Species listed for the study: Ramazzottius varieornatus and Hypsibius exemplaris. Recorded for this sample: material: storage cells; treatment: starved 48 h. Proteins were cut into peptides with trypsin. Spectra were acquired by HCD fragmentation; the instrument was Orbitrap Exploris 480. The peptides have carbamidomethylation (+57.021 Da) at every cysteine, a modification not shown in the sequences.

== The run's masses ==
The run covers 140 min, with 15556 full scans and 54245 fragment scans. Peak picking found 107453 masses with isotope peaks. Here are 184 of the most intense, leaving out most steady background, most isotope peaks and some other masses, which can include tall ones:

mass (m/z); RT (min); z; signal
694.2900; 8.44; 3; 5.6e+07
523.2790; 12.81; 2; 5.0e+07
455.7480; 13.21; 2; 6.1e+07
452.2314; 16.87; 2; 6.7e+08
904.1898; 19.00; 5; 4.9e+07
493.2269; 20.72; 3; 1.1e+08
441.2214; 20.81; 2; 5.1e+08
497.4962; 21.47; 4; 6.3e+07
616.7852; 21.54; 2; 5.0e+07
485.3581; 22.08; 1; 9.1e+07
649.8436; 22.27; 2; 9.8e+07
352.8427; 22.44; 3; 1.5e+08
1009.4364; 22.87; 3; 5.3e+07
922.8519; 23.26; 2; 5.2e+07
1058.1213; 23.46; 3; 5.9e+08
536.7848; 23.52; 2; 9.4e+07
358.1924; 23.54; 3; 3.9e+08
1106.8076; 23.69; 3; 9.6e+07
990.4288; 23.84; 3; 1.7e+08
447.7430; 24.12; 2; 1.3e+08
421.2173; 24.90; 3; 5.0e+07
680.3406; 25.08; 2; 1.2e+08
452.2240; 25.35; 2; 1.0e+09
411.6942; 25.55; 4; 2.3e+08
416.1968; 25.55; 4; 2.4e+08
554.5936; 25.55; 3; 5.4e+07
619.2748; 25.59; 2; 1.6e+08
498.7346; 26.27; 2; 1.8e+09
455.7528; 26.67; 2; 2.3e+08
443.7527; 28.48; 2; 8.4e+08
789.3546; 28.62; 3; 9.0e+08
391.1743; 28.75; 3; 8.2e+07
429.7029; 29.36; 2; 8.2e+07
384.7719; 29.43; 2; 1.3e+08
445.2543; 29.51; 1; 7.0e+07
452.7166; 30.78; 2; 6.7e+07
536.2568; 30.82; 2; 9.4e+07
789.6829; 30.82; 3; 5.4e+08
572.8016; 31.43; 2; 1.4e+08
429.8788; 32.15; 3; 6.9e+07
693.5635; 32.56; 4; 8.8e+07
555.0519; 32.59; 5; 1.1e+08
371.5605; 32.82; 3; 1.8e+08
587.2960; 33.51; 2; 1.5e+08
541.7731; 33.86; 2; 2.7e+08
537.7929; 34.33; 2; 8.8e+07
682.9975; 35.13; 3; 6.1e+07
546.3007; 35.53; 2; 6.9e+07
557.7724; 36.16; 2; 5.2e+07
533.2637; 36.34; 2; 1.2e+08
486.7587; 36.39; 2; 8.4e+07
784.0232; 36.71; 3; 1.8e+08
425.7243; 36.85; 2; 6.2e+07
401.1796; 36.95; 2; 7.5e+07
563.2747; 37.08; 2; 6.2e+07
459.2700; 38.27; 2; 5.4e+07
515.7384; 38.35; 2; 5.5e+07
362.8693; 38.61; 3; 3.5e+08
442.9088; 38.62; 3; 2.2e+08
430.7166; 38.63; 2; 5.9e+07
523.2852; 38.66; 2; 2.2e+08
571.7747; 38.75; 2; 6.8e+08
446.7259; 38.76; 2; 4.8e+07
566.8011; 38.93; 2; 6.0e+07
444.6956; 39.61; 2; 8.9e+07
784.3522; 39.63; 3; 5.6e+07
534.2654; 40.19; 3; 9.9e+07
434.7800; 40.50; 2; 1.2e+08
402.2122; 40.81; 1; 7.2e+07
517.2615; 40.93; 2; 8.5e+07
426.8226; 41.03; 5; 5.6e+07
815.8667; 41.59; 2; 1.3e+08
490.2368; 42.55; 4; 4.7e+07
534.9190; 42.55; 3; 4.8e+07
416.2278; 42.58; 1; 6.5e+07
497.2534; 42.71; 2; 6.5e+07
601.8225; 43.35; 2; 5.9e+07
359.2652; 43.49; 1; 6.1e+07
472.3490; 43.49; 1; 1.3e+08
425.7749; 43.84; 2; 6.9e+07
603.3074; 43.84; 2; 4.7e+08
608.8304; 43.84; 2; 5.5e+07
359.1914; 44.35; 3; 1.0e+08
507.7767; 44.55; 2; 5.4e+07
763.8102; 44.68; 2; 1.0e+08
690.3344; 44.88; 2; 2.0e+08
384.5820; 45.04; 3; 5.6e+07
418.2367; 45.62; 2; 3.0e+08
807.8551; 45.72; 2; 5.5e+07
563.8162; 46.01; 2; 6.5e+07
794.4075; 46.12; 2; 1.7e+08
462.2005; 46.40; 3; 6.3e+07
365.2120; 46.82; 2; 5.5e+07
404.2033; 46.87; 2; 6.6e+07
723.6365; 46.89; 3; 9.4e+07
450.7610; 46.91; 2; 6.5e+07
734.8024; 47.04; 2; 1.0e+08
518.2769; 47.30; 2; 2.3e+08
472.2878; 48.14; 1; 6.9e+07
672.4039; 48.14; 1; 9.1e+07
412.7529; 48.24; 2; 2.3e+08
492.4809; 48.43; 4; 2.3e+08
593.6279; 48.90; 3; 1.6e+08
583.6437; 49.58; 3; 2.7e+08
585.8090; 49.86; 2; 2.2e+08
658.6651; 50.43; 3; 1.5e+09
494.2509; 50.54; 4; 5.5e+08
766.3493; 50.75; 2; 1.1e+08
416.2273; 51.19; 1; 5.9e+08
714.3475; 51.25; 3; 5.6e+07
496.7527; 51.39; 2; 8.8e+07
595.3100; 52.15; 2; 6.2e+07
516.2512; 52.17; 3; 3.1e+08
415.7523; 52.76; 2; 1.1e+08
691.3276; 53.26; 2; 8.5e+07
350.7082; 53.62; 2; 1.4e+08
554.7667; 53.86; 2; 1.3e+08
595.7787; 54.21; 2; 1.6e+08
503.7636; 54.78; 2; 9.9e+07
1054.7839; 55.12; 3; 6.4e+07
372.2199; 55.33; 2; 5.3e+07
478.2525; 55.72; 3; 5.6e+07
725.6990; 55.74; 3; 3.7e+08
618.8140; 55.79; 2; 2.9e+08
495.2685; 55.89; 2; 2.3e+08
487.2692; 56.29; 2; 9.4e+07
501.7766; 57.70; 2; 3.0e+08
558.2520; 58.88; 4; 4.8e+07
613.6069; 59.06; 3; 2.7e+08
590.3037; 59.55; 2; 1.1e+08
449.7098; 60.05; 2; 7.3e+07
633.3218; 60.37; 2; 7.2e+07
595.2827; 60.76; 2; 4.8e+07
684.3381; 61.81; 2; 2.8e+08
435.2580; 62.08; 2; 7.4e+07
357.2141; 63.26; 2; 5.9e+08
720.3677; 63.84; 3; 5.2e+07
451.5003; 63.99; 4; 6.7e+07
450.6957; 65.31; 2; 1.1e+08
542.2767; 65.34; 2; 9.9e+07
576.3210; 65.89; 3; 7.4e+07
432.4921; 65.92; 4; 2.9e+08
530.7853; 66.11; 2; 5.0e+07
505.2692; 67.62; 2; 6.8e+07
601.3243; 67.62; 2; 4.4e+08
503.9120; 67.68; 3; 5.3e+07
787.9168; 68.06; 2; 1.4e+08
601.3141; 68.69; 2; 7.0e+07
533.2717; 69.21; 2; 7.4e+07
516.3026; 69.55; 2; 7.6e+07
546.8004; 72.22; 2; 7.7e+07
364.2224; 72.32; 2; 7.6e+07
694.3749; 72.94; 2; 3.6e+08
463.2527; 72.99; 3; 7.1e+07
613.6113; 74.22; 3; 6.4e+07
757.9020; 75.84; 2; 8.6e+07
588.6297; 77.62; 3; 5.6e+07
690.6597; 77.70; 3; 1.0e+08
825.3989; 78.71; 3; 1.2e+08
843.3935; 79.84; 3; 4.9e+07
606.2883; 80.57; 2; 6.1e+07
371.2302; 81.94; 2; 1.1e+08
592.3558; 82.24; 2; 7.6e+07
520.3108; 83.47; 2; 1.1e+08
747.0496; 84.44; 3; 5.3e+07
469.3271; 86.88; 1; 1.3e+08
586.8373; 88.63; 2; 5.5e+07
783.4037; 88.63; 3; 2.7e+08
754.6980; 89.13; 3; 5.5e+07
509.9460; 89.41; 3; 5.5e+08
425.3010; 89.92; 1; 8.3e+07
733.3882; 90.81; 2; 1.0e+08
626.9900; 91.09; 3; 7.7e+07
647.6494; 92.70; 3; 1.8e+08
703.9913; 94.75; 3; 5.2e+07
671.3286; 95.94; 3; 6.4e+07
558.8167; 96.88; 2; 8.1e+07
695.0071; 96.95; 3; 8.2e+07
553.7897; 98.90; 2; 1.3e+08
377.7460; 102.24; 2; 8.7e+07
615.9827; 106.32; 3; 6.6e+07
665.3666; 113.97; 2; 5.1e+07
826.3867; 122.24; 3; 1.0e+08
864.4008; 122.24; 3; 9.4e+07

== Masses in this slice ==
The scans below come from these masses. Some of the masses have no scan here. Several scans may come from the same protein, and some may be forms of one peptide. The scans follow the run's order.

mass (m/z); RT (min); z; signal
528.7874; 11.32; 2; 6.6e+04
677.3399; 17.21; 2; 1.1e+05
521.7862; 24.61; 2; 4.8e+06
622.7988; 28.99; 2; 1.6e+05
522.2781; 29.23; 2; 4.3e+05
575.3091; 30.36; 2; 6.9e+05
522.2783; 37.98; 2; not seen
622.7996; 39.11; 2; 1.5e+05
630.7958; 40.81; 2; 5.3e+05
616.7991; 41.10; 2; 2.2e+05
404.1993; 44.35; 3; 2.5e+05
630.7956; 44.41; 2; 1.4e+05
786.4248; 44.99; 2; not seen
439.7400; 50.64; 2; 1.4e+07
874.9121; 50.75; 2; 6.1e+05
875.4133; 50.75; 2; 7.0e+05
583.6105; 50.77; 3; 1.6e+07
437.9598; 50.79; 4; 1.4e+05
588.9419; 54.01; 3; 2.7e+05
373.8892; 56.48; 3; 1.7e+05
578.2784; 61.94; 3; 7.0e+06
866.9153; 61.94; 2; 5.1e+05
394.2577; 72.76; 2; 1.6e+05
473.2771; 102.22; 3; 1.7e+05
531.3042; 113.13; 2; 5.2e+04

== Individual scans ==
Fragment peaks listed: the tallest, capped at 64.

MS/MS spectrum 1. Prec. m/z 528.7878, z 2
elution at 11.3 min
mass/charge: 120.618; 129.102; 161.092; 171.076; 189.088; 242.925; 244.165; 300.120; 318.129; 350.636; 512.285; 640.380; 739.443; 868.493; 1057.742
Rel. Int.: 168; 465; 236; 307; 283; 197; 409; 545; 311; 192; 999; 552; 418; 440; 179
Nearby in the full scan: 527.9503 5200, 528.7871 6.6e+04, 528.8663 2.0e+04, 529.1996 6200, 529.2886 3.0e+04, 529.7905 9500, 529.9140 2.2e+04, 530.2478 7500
Proposed peptide: STEVKPGNPK
Match confidence: 0.99
Alternatives: none found
Source protein: Vitellogenin (RvY_01318-1, A0A1D1UN12)
Assignments:
129.102	y(1)-H2O
161.092	a(2)
171.076	b(2)-H2O
189.088	b(2)
244.165	y(2)
300.120	b(3)-H2O
318.129	b(3)
512.285	y(5)
640.380	y(6)
739.443	y(7)
868.493	y(8)

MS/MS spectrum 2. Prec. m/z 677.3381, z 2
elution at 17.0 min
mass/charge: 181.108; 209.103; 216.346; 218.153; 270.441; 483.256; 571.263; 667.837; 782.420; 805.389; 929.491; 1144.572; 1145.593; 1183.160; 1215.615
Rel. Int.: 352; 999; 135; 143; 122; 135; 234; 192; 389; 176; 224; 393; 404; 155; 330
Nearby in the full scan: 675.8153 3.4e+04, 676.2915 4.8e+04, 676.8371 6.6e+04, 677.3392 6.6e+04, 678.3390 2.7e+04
Proposed peptide: HASQFPHATSAAK selected as M+1
Match confidence: 0.99
Alternatives: none found
Source protein: Vitellogenin (RvY_01318-1, A0A1D1UN12)
Assignments:
181.108	a(2)
209.103	b(2)
218.153	y(2)
571.263	b(5)
667.837	parent-H2O++
782.420	y(8)
805.389	b(7)
929.491	y(9)
1144.572	y(11)
1215.615	y(12)

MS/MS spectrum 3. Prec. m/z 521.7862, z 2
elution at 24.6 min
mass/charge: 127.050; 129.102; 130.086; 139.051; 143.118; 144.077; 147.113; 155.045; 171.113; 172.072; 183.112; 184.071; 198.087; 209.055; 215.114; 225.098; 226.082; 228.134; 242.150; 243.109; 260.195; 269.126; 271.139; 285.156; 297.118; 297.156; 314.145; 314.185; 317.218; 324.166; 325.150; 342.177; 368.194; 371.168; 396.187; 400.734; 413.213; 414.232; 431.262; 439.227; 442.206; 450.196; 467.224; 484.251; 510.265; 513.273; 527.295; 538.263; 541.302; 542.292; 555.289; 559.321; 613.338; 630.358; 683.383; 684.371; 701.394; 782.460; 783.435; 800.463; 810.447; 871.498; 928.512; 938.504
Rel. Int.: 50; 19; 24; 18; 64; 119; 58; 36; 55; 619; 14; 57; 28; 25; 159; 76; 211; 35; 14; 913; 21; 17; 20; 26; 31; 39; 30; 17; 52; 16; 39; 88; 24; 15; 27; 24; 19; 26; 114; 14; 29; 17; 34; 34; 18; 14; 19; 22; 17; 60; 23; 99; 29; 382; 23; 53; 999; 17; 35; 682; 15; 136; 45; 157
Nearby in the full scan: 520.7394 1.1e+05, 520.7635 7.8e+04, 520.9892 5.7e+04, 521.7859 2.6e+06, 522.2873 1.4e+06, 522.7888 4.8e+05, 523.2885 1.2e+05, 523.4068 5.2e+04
Proposed peptide: NGAVAAQNGLK
Match confidence: 0.99
Alternatives: none found
Source protein: Vitellogenin (RvY_01318-1, A0A1D1UN12)
Assignments:
129.102	y(1)-H2O
130.086	y(1)-NH3
143.118	AV-CO internal
144.077	a(2)
147.113	y(1)
155.045	b(2)-NH3
171.113	AV internal
172.072	b(2)
215.114	a(3)
225.098	b(3)-H2O
226.082	b(3)-NH3
228.134	GAV internal
242.150	AVA internal
243.109	b(3)
260.195	y(2)
271.139	AAQ internal
285.156	NGL internal
314.145	AQN internal
317.218	y(3)
324.166	b(4)-H2O
325.150	b(4)-NH3
342.177	b(4)
371.168	AQNG internal
396.187	b(5)-NH3
400.734	y(8)++
413.213	b(5)
414.232	y(4)-NH3
431.262	y(4)
467.224	b(6)-NH3
484.251	b(6)
513.273	parent-NH3++
542.292	y(5)-NH3
559.321	y(5)
630.358	y(6)
684.371	y(7)-NH3
701.394	y(7)
783.435	y(8)-NH3
800.463	y(8)
871.498	y(9)

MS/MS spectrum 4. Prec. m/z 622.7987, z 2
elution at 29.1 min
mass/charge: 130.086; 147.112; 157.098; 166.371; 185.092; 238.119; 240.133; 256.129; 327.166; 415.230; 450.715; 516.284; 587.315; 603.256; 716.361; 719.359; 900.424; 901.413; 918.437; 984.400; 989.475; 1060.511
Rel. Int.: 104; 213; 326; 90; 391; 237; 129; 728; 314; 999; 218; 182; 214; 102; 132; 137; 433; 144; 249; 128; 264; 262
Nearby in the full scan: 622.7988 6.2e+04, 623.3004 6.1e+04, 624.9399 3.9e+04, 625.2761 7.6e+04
Proposed peptide: SPAAW(+15.99)EATPGNK
Match confidence: 0.90
Alternatives: none found
Source protein: Vitellogenin (RvY_01318-1, A0A1D1UN12)
Assignments:
130.086	y(1)-NH3
147.112	y(1)
157.098	a(2)
185.092	b(2)
238.119	b(3)-H2O
240.133	PAA internal
256.129	b(3)
327.166	b(4)
415.230	y(4)
450.715	y(8)-H2O++
516.284	y(5)
587.315	y(6)
716.361	y(7)
900.424	y(8)-H2O
901.413	y(8)-NH3
918.437	y(8)
989.475	y(9)
1060.511	y(10)

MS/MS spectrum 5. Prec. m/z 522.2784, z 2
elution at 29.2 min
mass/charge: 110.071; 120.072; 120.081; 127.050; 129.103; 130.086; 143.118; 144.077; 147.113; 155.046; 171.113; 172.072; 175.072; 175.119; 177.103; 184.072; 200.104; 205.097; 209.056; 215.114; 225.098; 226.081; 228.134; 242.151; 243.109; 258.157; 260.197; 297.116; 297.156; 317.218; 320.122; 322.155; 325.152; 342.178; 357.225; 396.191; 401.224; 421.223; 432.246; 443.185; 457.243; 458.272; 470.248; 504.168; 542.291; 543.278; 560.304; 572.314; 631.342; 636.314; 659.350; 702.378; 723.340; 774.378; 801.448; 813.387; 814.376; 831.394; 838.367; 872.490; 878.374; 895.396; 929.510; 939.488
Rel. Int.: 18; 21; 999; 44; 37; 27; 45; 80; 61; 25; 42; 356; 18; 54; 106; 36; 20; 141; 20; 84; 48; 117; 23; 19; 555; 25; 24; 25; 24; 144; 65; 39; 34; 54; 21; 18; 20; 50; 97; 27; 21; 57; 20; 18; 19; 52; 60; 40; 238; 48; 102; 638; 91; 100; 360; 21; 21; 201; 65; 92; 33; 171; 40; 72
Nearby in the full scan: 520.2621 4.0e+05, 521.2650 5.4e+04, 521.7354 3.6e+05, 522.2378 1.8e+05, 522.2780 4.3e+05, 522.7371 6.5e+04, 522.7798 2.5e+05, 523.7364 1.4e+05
Relative to scan 3, this peptide measures about 0.98 Da heavier. The peaks in common include that scan's b(2), b(3), b(4), y(1), y(2) and y(3). Shifted by that mass: scan 3's y(4) to 432.246, y(5) to 560.304, y(6) to 631.342, y(7) to 702.378, y(8) to 801.448.
Proposed peptide: NGAVAAQN(+0.98)GLK
Match confidence: 0.99
Alternatives: none found
Source protein: Vitellogenin (RvY_01318-1, A0A1D1UN12)
Assignments:
129.103	y(1)-H2O
130.086	y(1)-NH3
143.118	AV-CO internal
144.077	a(2)
147.113	y(1)
155.046	b(2)-NH3
171.113	AV internal
172.072	b(2)
200.104	AQ internal
215.114	a(3)
225.098	b(3)-H2O
226.081	b(3)-NH3
228.134	GAV internal
242.151	AVA internal
243.109	b(3)
260.197	y(2)
317.218	y(3)
325.152	b(4)-NH3
342.178	b(4)
396.191	b(5)-NH3
401.224	y(8)++
432.246	y(4)
543.278	y(5)-NH3
560.304	y(5)
631.342	y(6)
702.378	y(7)
801.448	y(8)
872.490	y(9)
929.510	y(10)

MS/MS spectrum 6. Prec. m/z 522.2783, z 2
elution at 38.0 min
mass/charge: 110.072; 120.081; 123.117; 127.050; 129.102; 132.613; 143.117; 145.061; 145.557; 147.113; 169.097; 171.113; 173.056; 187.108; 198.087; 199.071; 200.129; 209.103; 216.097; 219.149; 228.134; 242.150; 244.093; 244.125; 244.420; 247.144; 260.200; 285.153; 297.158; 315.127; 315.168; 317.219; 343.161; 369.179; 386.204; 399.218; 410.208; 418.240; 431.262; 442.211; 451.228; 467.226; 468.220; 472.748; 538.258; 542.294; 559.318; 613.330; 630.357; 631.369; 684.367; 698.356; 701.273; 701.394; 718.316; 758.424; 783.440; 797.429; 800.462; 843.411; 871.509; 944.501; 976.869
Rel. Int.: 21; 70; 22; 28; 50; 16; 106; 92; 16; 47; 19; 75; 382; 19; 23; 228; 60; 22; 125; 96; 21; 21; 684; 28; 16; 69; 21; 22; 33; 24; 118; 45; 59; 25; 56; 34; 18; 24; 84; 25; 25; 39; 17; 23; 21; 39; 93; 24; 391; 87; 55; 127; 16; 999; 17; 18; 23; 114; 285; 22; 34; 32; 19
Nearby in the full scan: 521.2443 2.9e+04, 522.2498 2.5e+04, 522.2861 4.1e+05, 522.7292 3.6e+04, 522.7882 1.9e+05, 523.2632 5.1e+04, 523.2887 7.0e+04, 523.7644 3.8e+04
Same precursor as scan 5, but 9 min later. A modification may sit on another residue here, which would move the fragments between the two sites. Recurring here: that scan's y(1), y(2) and y(3).
Proposed peptide: N(+0.98)GAVAAQNGLK
Match confidence: 0.98
Alternatives: none found
Source protein: Vitellogenin (RvY_01318-1, A0A1D1UN12)
Assignments:
129.102	y(1)-H2O
143.117	AV-CO internal
145.061	a(2)
147.113	y(1)
171.113	AV internal
173.056	b(2)
216.097	a(3)
228.134	GAV internal
242.150	AVA internal
244.093	b(3)
260.200	y(2)
315.168	a(4)
317.219	y(3)
343.161	b(4)
431.262	y(4)
467.226	b(6)-H2O
542.294	y(5)-NH3
559.318	y(5)
613.330	y(6)-NH3
630.357	y(6)
684.367	y(7)-NH3
701.394	y(7)
783.440	y(8)-NH3
800.462	y(8)

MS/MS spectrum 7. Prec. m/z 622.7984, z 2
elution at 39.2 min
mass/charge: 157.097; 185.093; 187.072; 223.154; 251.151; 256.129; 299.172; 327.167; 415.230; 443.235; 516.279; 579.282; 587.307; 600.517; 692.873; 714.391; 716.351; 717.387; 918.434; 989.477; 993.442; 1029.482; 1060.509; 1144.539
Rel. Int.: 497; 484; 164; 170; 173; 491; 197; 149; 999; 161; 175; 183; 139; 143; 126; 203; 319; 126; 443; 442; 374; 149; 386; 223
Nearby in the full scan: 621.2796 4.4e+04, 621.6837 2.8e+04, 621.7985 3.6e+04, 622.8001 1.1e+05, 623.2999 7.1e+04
The same precursor as scan 4, but 10 min later. Recurring here: scan 4's b(4), y(4), y(5), y(6), y(7), y(8), y(9) and y(10).
Proposed peptide: SPAAW(+15.99)EATPGNK
Match confidence: 0.90
Alternatives: none found
Source protein: Vitellogenin (RvY_01318-1, A0A1D1UN12)
Assignments:
157.097	a(2)
185.093	b(2)
256.129	b(3)
299.172	a(4)
327.167	b(4)
415.230	y(4)
516.279	y(5)
579.282	y(11)++
587.307	y(6)
716.351	y(7)
918.434	y(8)
989.477	y(9)
1060.509	y(10)

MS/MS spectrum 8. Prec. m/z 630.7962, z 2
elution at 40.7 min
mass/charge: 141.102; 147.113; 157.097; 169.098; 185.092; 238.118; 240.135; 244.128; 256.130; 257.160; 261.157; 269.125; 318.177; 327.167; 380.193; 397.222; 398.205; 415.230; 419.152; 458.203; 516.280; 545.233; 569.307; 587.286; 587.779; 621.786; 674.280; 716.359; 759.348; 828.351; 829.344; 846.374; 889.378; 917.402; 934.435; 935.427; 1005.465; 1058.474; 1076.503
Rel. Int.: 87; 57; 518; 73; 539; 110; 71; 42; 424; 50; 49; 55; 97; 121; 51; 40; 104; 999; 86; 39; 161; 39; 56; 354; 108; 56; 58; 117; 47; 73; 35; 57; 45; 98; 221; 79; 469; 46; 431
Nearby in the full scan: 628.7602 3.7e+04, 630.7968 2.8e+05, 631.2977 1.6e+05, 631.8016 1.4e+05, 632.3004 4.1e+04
Compared with scan 4, this peptide measures about 15.99 Da heavier. Shared peaks include that scan's b(2), b(3), b(4), y(1), y(4), y(5) and y(7). Shifted by that mass: scan 4's y(8) to 934.435, y(9) to 1005.465, y(10) to 1076.503.
Proposed peptide: SPAAW(+31.99)EATPGNK
Match confidence: 0.90
Alternatives: none found
Source protein: Vitellogenin (RvY_01318-1, A0A1D1UN12)
Assignments:
141.102	PA-CO internal
147.113	y(1)
157.097	a(2)
169.098	PA internal
185.092	b(2)
238.118	b(3)-H2O
240.135	PAA internal
244.128	y(2)-NH3
256.130	b(3)
261.157	y(2)
269.125	PGN internal
318.177	y(3)
327.167	b(4)
397.222	y(4)-H2O
398.205	y(4)-NH3
415.230	y(4)
458.203	PAAW(+31.99) internal
516.280	y(5)
545.233	b(5)
569.307	y(6)-H2O
587.286	y(11)++
621.786	parent-H2O++
674.280	b(6)
716.359	y(7)
828.351	b(8)-H2O
846.374	b(8)
917.402	y(8)-NH3
934.435	y(8)
1005.465	y(9)
1076.503	y(10)

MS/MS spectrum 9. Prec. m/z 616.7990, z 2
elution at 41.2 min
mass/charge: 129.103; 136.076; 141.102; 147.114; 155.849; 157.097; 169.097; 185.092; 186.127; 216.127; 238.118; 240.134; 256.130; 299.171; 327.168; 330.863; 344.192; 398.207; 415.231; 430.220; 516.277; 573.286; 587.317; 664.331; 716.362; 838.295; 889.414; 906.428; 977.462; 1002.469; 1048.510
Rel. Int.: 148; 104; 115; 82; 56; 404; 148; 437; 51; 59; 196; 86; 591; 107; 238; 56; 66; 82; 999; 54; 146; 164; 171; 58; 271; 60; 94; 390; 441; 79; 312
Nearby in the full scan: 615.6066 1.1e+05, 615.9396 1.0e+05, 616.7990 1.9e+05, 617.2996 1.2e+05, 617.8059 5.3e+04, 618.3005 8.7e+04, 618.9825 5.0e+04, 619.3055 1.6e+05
Relative to scan 7, this peptide measures about 12.00 Da lighter. Shared peaks include scan 7's b(2), b(3), b(4), y(4), y(5), y(6) and y(7). Shifted by that mass, divided by the ion's charge: scan 7's y(8) to 906.428, y(9) to 977.462, y(10) to 1048.510, y(11)++ to 573.286.
Proposed peptide: SPAAW(+3.99)EATPGNK
Match confidence: 0.90
Alternatives: none found
Source protein: Vitellogenin (RvY_01318-1, A0A1D1UN12)
Assignments:
129.103	y(1)-H2O
141.102	PA-CO internal
147.114	y(1)
157.097	a(2)
169.097	PA internal
185.092	b(2)
238.118	b(3)-H2O
240.134	PAA internal
256.130	b(3)
299.171	a(4)
327.168	b(4)
398.207	y(4)-NH3
415.231	y(4)
516.277	y(5)
573.286	y(11)++
587.317	y(6)
716.362	y(7)
889.414	y(8)-NH3
906.428	y(8)
977.462	y(9)
1048.510	y(10)

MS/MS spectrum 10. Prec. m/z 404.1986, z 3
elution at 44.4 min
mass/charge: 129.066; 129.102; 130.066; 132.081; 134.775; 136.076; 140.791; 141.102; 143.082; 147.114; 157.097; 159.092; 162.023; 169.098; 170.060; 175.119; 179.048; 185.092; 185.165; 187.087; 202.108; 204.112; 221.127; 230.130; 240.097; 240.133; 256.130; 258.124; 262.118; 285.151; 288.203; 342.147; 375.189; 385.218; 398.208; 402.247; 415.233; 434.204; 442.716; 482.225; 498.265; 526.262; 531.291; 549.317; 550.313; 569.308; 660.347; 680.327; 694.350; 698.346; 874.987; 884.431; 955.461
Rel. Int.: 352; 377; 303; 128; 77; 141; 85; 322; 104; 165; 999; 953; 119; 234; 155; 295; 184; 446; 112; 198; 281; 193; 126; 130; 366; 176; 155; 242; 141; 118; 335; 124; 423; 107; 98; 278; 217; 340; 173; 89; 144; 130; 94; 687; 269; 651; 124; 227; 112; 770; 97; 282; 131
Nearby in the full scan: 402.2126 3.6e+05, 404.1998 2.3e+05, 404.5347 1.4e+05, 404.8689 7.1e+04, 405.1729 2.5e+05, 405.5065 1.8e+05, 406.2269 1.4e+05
Against scan 9, this peptide measures about 22.01 Da lighter. Recurring here: that scan's b(2), b(3), y(1) and y(4). Moved by the same mass: scan 9's y(8) to 884.431, y(9) to 955.461.
Proposed peptide: SPAAWEAT(-18.01)PGNK
Match confidence: 0.90
Alternatives: none found
Source protein: Vitellogenin (RvY_01318-1, A0A1D1UN12)
Assignments:
129.102	y(1)-H2O
141.102	PA-CO internal
143.082	AA internal
147.114	y(1)
157.097	a(2)
159.092	immonium W
169.098	PA internal
185.092	b(2)
230.130	AW-CO internal
240.133	PAA internal
256.130	b(3)
258.124	AW internal
285.151	y(6)++
375.189	y(11)+++
398.208	y(4)-NH3
415.233	y(4)
434.204	y(8)-NH3++
442.716	y(8)++
498.265	y(5)
569.308	y(6)
680.327	y(7)-H2O
698.346	y(7)
884.431	y(8)
955.461	y(9)

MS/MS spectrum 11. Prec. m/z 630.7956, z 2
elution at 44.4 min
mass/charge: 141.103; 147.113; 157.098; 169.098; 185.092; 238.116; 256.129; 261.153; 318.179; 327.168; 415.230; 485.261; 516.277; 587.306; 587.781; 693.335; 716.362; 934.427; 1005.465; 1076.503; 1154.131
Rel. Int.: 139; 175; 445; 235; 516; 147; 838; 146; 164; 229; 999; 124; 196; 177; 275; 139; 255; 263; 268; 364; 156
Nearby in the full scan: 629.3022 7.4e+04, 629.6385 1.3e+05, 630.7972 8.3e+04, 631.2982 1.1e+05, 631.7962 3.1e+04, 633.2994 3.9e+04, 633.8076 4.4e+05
The same precursor as scan 8, but 4 min later. Recurring here: scan 8's y(2), y(3), y(4), y(5), y(7), y(8), y(9) and y(10).
Proposed peptide: SPAAW(+31.99)EATPGNK
Match confidence: 0.90
Alternatives: none found
Source protein: Vitellogenin (RvY_01318-1, A0A1D1UN12)
Assignments:
141.103	PA-CO internal
147.113	y(1)
157.098	a(2)
169.098	PA internal
185.092	b(2)
238.116	b(3)-H2O
256.129	b(3)
261.153	y(2)
318.179	y(3)
327.168	b(4)
415.230	y(4)
516.277	y(5)
716.362	y(7)
934.427	y(8)
1005.465	y(9)
1076.503	y(10)

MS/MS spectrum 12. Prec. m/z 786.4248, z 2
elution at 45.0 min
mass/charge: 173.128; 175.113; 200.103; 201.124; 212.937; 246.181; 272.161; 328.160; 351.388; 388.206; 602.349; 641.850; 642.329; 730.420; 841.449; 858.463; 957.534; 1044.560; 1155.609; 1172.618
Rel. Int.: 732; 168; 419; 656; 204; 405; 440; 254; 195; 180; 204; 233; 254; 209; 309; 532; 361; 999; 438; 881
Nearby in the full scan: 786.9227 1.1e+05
Proposed peptide: SIAQQSVQQEQVVK
Match confidence: 0.99
Alternatives: none found
Source protein: Vitellogenin (RvY_01318-1, A0A1D1UN12)
Assignments:
173.128	a(2)
200.103	AQ internal
201.124	b(2)
246.181	y(2)
272.161	b(3)
328.160	AQQ internal
602.349	y(5)
641.850	y(11)-H2O++
642.329	y(11)-NH3++
730.420	y(6)
841.449	y(7)-NH3
858.463	y(7)
957.534	y(8)
1044.560	y(9)
1155.609	y(10)-NH3
1172.618	y(10)

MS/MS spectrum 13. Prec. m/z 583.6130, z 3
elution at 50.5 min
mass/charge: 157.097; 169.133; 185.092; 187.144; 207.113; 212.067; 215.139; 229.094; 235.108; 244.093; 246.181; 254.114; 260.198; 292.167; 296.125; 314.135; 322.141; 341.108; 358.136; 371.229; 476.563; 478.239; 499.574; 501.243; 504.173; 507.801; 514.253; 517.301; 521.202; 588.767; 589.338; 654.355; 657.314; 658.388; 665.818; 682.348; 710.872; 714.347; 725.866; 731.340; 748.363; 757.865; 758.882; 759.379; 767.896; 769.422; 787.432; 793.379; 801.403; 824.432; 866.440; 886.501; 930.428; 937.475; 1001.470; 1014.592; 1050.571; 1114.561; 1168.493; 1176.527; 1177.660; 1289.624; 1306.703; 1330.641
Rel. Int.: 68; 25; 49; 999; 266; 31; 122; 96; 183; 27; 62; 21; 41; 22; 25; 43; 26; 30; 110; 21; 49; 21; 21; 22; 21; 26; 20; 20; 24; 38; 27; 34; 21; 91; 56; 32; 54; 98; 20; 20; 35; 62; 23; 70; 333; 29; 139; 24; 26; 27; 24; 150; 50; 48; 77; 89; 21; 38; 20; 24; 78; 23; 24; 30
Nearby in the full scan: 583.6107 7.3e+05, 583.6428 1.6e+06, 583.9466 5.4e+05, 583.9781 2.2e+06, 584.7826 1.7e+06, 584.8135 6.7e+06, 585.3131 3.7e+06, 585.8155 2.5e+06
Proposed peptide: YASPSELAEM(+15.99)HQEIK
Match confidence: 0.99
Alternatives: none found
Source protein: Vitellogenin (RvY_01318-1, A0A1D1UN12)
Assignments:
207.113	a(2)
235.108	b(2)
260.198	y(2)
296.125	PSE-H2O internal
314.135	PSE internal
322.141	b(3)
371.229	y(3)-H2O
501.243	y(8)++
517.301	y(4)
654.355	y(5)
657.314	y(11)-NH3++
665.818	y(11)++
682.348	y(12)-CH4SO++
714.347	y(12)++
725.866	y(13)-CH4SO++
748.363	b(7)
757.865	y(13)++
793.379	y(14)++
801.403	y(6)
866.440	y(7)-CH4SO
930.428	y(7)
937.475	y(8)-CH4SO
1001.470	y(8)
1114.561	y(9)
1330.641	y(11)
Probable second peptide in the scan: TINNEYKVEGNQLVK, 3+, precursor 583.64. Ions: b(2) 215.139, y(2) 246.181, y(6) 658.388, y(7) 787.432, y(8) 886.501, y(9) 1014.592, y(10) 1177.660, y(11) 1306.703

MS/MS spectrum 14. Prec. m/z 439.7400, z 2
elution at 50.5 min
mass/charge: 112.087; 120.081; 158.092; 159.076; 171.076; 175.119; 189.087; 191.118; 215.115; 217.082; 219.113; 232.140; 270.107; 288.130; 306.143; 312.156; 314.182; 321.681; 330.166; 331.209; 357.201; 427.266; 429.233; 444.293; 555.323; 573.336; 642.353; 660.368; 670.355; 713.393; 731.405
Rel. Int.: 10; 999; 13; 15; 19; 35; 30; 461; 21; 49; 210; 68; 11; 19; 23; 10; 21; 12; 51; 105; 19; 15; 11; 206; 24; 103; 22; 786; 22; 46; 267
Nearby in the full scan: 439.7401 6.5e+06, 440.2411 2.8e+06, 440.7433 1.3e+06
Proposed peptide: FASELVGR
Match confidence: 0.99
Alternatives: none found
Source protein: Vitellogenin (RvY_01318-1, A0A1D1UN12)
Assignments:
112.087	immonium R-NH3
120.081	immonium F
158.092	y(1)-NH3
159.076	AS internal
175.119	y(1)
189.087	SE-CO internal
191.118	a(2)
215.115	y(2)-NH3
217.082	SE internal
219.113	b(2)
232.140	y(2)
306.143	b(3)
312.156	SEL-H2O internal
314.182	y(3)-NH3
321.681	y(6)-H2O++
330.166	SEL internal
331.209	y(3)
357.201	y(7)-H2O++
427.266	y(4)-NH3
429.233	SELV internal
444.293	y(4)
555.323	y(5)-H2O
573.336	y(5)
642.353	y(6)-H2O
660.368	y(6)
713.393	y(7)-H2O
731.405	y(7)

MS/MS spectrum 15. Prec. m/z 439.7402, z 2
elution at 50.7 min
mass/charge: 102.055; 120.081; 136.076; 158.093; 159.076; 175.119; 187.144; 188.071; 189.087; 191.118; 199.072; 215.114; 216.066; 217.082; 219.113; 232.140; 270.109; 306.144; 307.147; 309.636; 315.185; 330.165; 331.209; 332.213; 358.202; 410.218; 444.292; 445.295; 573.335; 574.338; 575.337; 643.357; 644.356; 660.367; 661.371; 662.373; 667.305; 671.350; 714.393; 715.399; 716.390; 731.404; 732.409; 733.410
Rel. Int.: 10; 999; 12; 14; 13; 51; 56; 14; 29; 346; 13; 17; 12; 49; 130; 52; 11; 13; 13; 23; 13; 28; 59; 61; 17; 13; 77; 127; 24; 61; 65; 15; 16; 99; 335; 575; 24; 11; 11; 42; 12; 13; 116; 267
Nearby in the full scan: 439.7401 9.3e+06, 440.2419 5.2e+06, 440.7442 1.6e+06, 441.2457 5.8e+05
The same precursor as scan 14 and at about the same time. The peaks in common include scan 14's b(3), y(1), y(2), y(3), y(4), y(5), y(6) and y(7).
Proposed peptide: FASELVGR
Match confidence: 0.99
Alternatives: none found
Source protein: Vitellogenin (RvY_01318-1, A0A1D1UN12)
Assignments:
102.055	immonium E
120.081	immonium F
158.093	y(1)-NH3
159.076	AS internal
175.119	y(1)
189.087	SE-CO internal
191.118	a(2)
199.072	SE-H2O internal
215.114	y(2)-NH3
217.082	SE internal
219.113	b(2)
232.140	y(2)
306.144	b(3)
330.165	SEL internal
331.209	y(3)
444.292	y(4)
573.335	y(5)
660.367	y(6)
731.404	y(7)

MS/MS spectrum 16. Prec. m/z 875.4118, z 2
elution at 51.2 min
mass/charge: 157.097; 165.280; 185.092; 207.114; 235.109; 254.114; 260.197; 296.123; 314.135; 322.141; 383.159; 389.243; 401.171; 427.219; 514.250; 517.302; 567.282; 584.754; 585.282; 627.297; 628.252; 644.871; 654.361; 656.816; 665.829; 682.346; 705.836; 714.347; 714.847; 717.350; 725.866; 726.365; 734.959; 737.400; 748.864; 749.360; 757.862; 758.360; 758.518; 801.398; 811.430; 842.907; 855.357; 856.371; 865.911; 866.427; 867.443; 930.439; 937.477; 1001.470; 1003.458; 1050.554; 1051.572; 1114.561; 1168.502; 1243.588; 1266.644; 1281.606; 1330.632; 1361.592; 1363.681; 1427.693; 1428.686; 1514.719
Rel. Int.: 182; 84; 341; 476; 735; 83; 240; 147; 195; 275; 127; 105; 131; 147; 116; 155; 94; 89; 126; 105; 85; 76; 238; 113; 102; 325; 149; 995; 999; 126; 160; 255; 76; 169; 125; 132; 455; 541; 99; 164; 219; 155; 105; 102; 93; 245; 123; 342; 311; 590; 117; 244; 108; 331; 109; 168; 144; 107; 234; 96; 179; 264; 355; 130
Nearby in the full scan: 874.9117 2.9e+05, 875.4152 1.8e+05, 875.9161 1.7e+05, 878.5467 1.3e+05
Proposed peptide: YASPSELAEM(+15.99)HQEIK selected as M+1
Match confidence: 0.99
Alternatives: none found
Source protein: Vitellogenin (RvY_01318-1, A0A1D1UN12)
Assignments:
157.097	SP-CO internal
185.092	SP internal
207.114	a(2)
235.109	b(2)
260.197	y(2)
296.123	PSE-H2O internal
314.135	PSE internal
322.141	b(3)
389.243	y(3)
401.171	SPSE internal
427.219	PSEL internal
517.302	y(4)
627.297	PSELAE internal
654.361	y(5)
656.816	y(11)-H2O++
665.829	y(11)++
682.346	y(12)-CH4SO++
705.836	y(12)-NH3++
714.347	y(12)++
714.847	y(12)++ isotope
725.866	y(13)-CH4SO++
726.365	y(13)-CH4SO++ isotope
737.400	y(6)-CH4SO
748.864	y(13)-H2O++
749.360	y(13)-NH3++
757.862	y(13)++
758.360	y(13)++ isotope
801.398	y(6)
865.911	parent-H2O++
930.439	y(7)
937.477	y(8)-CH4SO
1001.470	y(8)
1114.561	y(9)
1243.588	y(10)
1266.644	y(11)-CH4SO
1330.632	y(11)
1427.693	y(12)
1428.686	y(12) isotope
1514.719	y(13)

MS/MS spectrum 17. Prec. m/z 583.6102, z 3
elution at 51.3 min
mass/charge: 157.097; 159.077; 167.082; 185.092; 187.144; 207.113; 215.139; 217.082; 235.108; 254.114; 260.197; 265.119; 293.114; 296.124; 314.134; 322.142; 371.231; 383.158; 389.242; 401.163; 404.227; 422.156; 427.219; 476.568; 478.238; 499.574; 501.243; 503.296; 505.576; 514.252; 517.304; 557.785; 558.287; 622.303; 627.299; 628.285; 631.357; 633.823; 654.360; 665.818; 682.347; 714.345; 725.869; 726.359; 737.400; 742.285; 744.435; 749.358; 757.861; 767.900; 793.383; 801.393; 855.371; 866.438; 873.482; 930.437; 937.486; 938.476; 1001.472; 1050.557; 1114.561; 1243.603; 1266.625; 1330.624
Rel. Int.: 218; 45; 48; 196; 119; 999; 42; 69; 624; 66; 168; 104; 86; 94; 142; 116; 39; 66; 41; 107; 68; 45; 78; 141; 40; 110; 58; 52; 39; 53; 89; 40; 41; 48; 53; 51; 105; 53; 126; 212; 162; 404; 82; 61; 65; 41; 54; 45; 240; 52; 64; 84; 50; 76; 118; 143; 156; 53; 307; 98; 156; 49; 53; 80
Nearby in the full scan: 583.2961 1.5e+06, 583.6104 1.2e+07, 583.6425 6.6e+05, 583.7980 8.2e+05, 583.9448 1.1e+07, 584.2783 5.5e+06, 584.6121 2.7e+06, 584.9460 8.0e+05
Same precursor as scan 13. Shared peaks include scan 13's y(8), y(8)++, y(9), y(11), y(11)++, y(12)++, y(13)++ and y(14)++.
Proposed peptide: YASPSELAEM(+15.99)HQEIK
Match confidence: 0.99
Alternatives: none found
Source protein: Vitellogenin (RvY_01318-1, A0A1D1UN12)
Assignments:
157.097	SP-CO internal
159.077	AS internal
167.082	SP-H2O internal
185.092	SP internal
207.113	a(2)
217.082	SE internal
235.108	b(2)
260.197	y(2)
296.124	PSE-H2O internal
314.134	PSE internal
322.142	b(3)
371.231	y(3)-H2O
389.242	y(3)
427.219	PSEL internal
476.568	y(12)+++
501.243	y(8)++
505.576	y(13)+++
517.304	y(4)
557.785	y(9)++
558.287	y(9)++ isotope
622.303	y(10)++
627.299	PSELAE internal
633.823	y(11)-CH4SO++
654.360	y(5)
665.818	y(11)++
682.347	y(12)-CH4SO++
714.345	y(12)++
725.869	y(13)-CH4SO++
737.400	y(6)-CH4SO
749.358	y(13)-NH3++
757.861	y(13)++
793.383	y(14)++
801.393	y(6)
866.438	y(7)-CH4SO
930.437	y(7)
1001.472	y(8)
1050.557	y(9)-CH4SO
1114.561	y(9)
1243.603	y(10)
1330.624	y(11)

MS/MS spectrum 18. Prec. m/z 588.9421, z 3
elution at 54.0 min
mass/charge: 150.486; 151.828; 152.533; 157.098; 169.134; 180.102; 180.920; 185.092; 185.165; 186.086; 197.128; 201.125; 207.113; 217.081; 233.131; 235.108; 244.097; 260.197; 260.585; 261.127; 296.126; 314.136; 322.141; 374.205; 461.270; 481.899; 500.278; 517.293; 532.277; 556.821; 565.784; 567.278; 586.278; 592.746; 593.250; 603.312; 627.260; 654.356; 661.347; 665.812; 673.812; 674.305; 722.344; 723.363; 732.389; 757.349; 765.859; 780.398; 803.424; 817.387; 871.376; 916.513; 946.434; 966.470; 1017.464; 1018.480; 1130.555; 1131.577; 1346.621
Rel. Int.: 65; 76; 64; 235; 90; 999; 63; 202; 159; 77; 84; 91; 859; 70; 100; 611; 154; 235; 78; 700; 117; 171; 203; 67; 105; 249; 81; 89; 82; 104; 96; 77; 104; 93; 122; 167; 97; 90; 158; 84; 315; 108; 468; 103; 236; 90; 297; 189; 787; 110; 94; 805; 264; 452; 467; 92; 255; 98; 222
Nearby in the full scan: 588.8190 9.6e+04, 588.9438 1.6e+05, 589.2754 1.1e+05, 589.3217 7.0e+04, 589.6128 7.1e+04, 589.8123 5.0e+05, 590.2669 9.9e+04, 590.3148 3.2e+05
Against scan 13, the neutral mass is about 15.99 Da heavier. The peaks in common include that scan's b(2), b(3), y(2), y(4) and y(5). Moved by the same mass: scan 13's y(6) to 817.387, y(7) to 946.434, y(8) to 1017.464, y(9) to 1130.555, y(11) to 1346.621.
Proposed peptide: YASPSELAEM(+31.99)HQEIK
Match confidence: 0.90
Alternatives: none found
Source protein: Vitellogenin (RvY_01318-1, A0A1D1UN12)
Assignments:
207.113	a(2)
235.108	b(2)
260.197	y(2)
296.126	PSE-H2O internal
314.136	PSE internal
322.141	b(3)
481.899	y(12)+++
500.278	y(4)-NH3
517.293	y(4)
565.784	y(9)++
654.356	y(5)
673.812	y(11)++
722.344	y(12)++
757.349	y(13)-NH3++
765.859	y(13)++
817.387	y(6)
946.434	y(7)
1017.464	y(8)
1130.555	y(9)
1346.621	y(11)

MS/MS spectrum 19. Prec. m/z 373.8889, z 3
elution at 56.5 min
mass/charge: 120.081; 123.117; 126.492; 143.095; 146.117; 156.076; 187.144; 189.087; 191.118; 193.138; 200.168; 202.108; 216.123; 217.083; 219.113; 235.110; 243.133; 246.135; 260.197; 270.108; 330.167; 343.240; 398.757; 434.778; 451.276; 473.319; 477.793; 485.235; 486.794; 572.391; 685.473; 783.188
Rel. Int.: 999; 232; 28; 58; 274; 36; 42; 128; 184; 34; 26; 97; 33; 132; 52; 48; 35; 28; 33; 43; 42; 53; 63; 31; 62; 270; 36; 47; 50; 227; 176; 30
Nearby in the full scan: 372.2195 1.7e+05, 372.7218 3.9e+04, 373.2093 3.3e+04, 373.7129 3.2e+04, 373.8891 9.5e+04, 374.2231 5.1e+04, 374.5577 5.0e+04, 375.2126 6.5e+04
Against scan 15, the neutral mass is about 241.18 Da heavier. Shared peaks include scan 15's b(2). Shifted by that mass: scan 15's y(2) to 473.319 (y(4) here), y(3) to 572.391 (y(5) here), y(4) to 685.473 (y(6) here).
Proposed peptide: FASELVGRLK
Match confidence: 0.99
Alternatives: none found
Source protein: Vitellogenin (RvY_01318-1, A0A1D1UN12)
Assignments:
120.081	immonium F
189.087	SE-CO internal
191.118	a(2)
217.083	SE internal
219.113	b(2)
243.133	EL internal
260.197	y(2)
330.167	SEL internal
343.240	y(6)++
398.757	y(7)-H2O++
451.276	y(8)++
473.319	y(4)
477.793	y(9)-H2O++
486.794	y(9)++
572.391	y(5)
685.473	y(6)

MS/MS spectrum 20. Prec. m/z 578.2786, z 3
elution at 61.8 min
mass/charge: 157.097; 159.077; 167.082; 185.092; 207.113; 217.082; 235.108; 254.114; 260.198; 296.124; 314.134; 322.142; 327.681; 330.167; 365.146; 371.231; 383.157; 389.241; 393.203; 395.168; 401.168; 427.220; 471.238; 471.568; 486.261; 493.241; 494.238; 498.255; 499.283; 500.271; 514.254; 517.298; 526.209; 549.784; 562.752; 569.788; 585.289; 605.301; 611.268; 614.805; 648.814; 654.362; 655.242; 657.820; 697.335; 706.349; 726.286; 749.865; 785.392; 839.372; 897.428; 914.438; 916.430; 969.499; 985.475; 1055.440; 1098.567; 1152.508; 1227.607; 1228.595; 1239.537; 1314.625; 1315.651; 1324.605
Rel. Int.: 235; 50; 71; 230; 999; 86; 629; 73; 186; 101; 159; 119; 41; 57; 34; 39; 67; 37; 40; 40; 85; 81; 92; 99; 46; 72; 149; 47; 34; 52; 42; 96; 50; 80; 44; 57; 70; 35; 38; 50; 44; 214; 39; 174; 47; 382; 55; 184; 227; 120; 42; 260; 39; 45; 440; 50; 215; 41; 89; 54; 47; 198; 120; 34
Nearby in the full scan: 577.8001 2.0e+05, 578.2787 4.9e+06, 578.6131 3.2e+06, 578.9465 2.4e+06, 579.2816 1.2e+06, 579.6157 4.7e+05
Relative to scan 17, this peptide measures about 15.99 Da lighter. Shared peaks include that scan's b(2), b(3), y(2), y(3), y(4) and y(5). Moved by the same mass, divided by the ion's charge: that scan's y(6) to 785.392, y(7) to 914.438, y(8) to 985.475, y(8)++ to 493.241, y(9) to 1098.567.
Proposed peptide: YASPSELAEMHQEIK
Match confidence: 0.99
Alternatives: none found
Source protein: Vitellogenin (RvY_01318-1, A0A1D1UN12)
Assignments:
157.097	SP-CO internal
159.077	AS internal
167.082	SP-H2O internal
185.092	SP internal
207.113	a(2)
217.082	SE internal
235.108	b(2)
260.198	y(2)
296.124	PSE-H2O internal
314.134	PSE internal
322.142	b(3)
327.681	y(5)++
330.167	SEL internal
371.231	y(3)-H2O
389.241	y(3)
393.203	y(6)++
395.168	HQE internal
401.168	SPSE internal
427.220	PSEL internal
471.238	y(12)+++
471.568	y(12)+++ isotope
493.241	y(8)++
498.255	PSELA internal
499.283	y(4)-H2O
500.271	y(4)-NH3
517.298	y(4)
526.209	EMHQ internal
549.784	y(9)++
605.301	y(10)-H2O++
648.814	y(11)-H2O++
654.362	y(5)
657.820	y(11)++
697.335	y(12)-H2O++
706.349	y(12)++
749.865	y(13)++
785.392	y(6)
897.428	y(7)-NH3
914.438	y(7)
985.475	y(8)
1098.567	y(9)
1227.607	y(10)
1314.625	y(11)

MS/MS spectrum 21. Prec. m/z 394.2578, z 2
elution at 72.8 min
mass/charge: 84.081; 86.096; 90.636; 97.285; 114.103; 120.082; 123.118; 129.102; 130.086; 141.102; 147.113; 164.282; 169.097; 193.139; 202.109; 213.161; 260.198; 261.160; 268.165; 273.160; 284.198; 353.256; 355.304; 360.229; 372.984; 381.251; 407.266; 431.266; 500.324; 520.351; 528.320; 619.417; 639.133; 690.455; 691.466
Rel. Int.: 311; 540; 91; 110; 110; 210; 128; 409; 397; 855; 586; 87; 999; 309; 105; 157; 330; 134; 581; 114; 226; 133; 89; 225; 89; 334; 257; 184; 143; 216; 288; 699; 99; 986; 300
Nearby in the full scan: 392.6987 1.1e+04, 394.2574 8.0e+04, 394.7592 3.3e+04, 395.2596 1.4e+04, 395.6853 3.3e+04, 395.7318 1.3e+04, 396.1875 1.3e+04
Proposed peptide: PAVLFLK
Match confidence: 0.99
Alternatives: none found
Source protein: Vitellogenin (RvY_01318-1, A0A1D1UN12)
Assignments:
84.081	immonium K-NH3
86.096	immonium L/I
120.082	immonium F
129.102	y(1)-H2O
130.086	y(1)-NH3
141.102	a(2)
147.113	y(1)
169.097	b(2)
213.161	VL internal
260.198	y(2)
261.160	LF internal
268.165	b(3)
284.198	AVL internal
353.256	a(4)
360.229	VLF internal
381.251	b(4)
407.266	y(3)
431.266	AVLF internal
500.324	a(5)
520.351	y(4)
528.320	b(5)
619.417	y(5)
690.455	y(6)

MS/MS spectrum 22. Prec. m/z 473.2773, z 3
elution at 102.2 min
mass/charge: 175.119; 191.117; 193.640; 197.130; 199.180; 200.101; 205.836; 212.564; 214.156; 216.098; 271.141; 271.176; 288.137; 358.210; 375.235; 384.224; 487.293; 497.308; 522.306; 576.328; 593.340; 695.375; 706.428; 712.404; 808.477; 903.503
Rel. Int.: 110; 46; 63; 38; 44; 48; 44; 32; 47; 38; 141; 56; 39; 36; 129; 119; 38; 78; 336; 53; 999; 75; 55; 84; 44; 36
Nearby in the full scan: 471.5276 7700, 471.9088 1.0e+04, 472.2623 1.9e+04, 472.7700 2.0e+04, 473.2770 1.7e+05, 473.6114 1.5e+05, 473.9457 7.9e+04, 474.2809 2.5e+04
Proposed peptide: AAQLLNTIAFSIR
Match confidence: 0.99
Alternatives: none found
Source protein: Vitellogenin (RvY_01318-1, A0A1D1UN12)
Assignments:
175.119	y(1)
216.098	NT internal
271.141	b(3)
271.176	y(2)-NH3
358.210	y(3)-NH3
375.235	y(3)
384.224	b(4)
497.308	b(5)
522.306	y(4)
593.340	y(5)
695.375	b(7)-NH3
706.428	y(6)
712.404	b(7)
903.503	y(8)-H2O

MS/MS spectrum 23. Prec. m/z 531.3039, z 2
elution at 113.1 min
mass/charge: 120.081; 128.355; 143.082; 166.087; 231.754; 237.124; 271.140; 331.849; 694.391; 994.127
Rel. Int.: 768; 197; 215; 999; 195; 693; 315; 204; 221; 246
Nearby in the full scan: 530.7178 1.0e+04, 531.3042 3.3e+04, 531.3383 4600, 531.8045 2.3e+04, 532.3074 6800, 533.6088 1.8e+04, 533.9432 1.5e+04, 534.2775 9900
Compared with scan 22, this peptide measures about 356.22 Da lighter. Recurring here: that scan's b(3). Moved by the same mass: scan 22's y(4) to 166.087 (y(1) here), y(5) to 237.124 (y(2) here).
Proposed peptide: AAQLLNTIAF
Match confidence: 0.85
Alternatives: none found
Source protein: Vitellogenin (RvY_01318-1, A0A1D1UN12)
Assignments:
120.081	immonium F
143.082	b(2)
166.087	y(1)
237.124	y(2)
271.140	b(3)
694.391	b(7)-H2O

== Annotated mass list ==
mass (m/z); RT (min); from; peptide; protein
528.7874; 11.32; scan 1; STEVKPGNPK; Vitellogenin (A0A1D1UN12)
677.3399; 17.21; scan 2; HASQFPHATSAAK selected as M+1; Vitellogenin (A0A1D1UN12)
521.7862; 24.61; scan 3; NGAVAAQNGLK; Vitellogenin (A0A1D1UN12)
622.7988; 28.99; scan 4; SPAAW(+15.99)EATPGNK; Vitellogenin (A0A1D1UN12)
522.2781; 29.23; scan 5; NGAVAAQN(+0.98)GLK; Vitellogenin (A0A1D1UN12)
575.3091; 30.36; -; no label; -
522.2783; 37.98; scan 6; N(+0.98)GAVAAQNGLK; Vitellogenin (A0A1D1UN12)
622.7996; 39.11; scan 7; SPAAW(+15.99)EATPGNK; Vitellogenin (A0A1D1UN12)
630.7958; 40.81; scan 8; SPAAW(+31.99)EATPGNK; Vitellogenin (A0A1D1UN12)
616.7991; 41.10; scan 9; SPAAW(+3.99)EATPGNK; Vitellogenin (A0A1D1UN12)
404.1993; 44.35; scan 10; SPAAWEAT(-18.01)PGNK; Vitellogenin (A0A1D1UN12)
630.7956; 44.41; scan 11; SPAAW(+31.99)EATPGNK; Vitellogenin (A0A1D1UN12)
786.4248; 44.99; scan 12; SIAQQSVQQEQVVK; Vitellogenin (A0A1D1UN12)
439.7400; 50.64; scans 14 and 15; FASELVGR; Vitellogenin (A0A1D1UN12)
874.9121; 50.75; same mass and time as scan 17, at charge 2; YASPSELAEM(+15.99)HQEIK; Vitellogenin (A0A1D1UN12)
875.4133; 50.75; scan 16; YASPSELAEM(+15.99)HQEIK selected as M+1; Vitellogenin (A0A1D1UN12)
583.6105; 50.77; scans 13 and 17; YASPSELAEM(+15.99)HQEIK; Vitellogenin (A0A1D1UN12)
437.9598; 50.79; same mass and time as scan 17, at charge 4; YASPSELAEM(+15.99)HQEIK; Vitellogenin (A0A1D1UN12)
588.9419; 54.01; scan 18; YASPSELAEM(+31.99)HQEIK; Vitellogenin (A0A1D1UN12)
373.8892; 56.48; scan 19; FASELVGRLK; Vitellogenin (A0A1D1UN12)
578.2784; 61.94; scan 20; YASPSELAEMHQEIK; Vitellogenin (A0A1D1UN12)
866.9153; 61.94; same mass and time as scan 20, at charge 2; YASPSELAEMHQEIK; Vitellogenin (A0A1D1UN12)
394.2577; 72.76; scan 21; PAVLFLK; Vitellogenin (A0A1D1UN12)
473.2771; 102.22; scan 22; AAQLLNTIAFSIR; Vitellogenin (A0A1D1UN12)
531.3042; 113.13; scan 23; AAQLLNTIAF; Vitellogenin (A0A1D1UN12)

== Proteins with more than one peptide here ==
- Scans 1, 2, 3, 4, 5, 6, 7, 8, 9, 10, 11, 12, 13, 14, 15, 16, 17, 18, 19, 20, 21, 22 and 23: 11 peptides of Vitellogenin (RvY_01318-1, A0A1D1UN12). These scans cover residues 380-391, 394-406, 443-471, 484-490, 503-515, 531-541, 568-577 and 586-595 of its 1860 residues.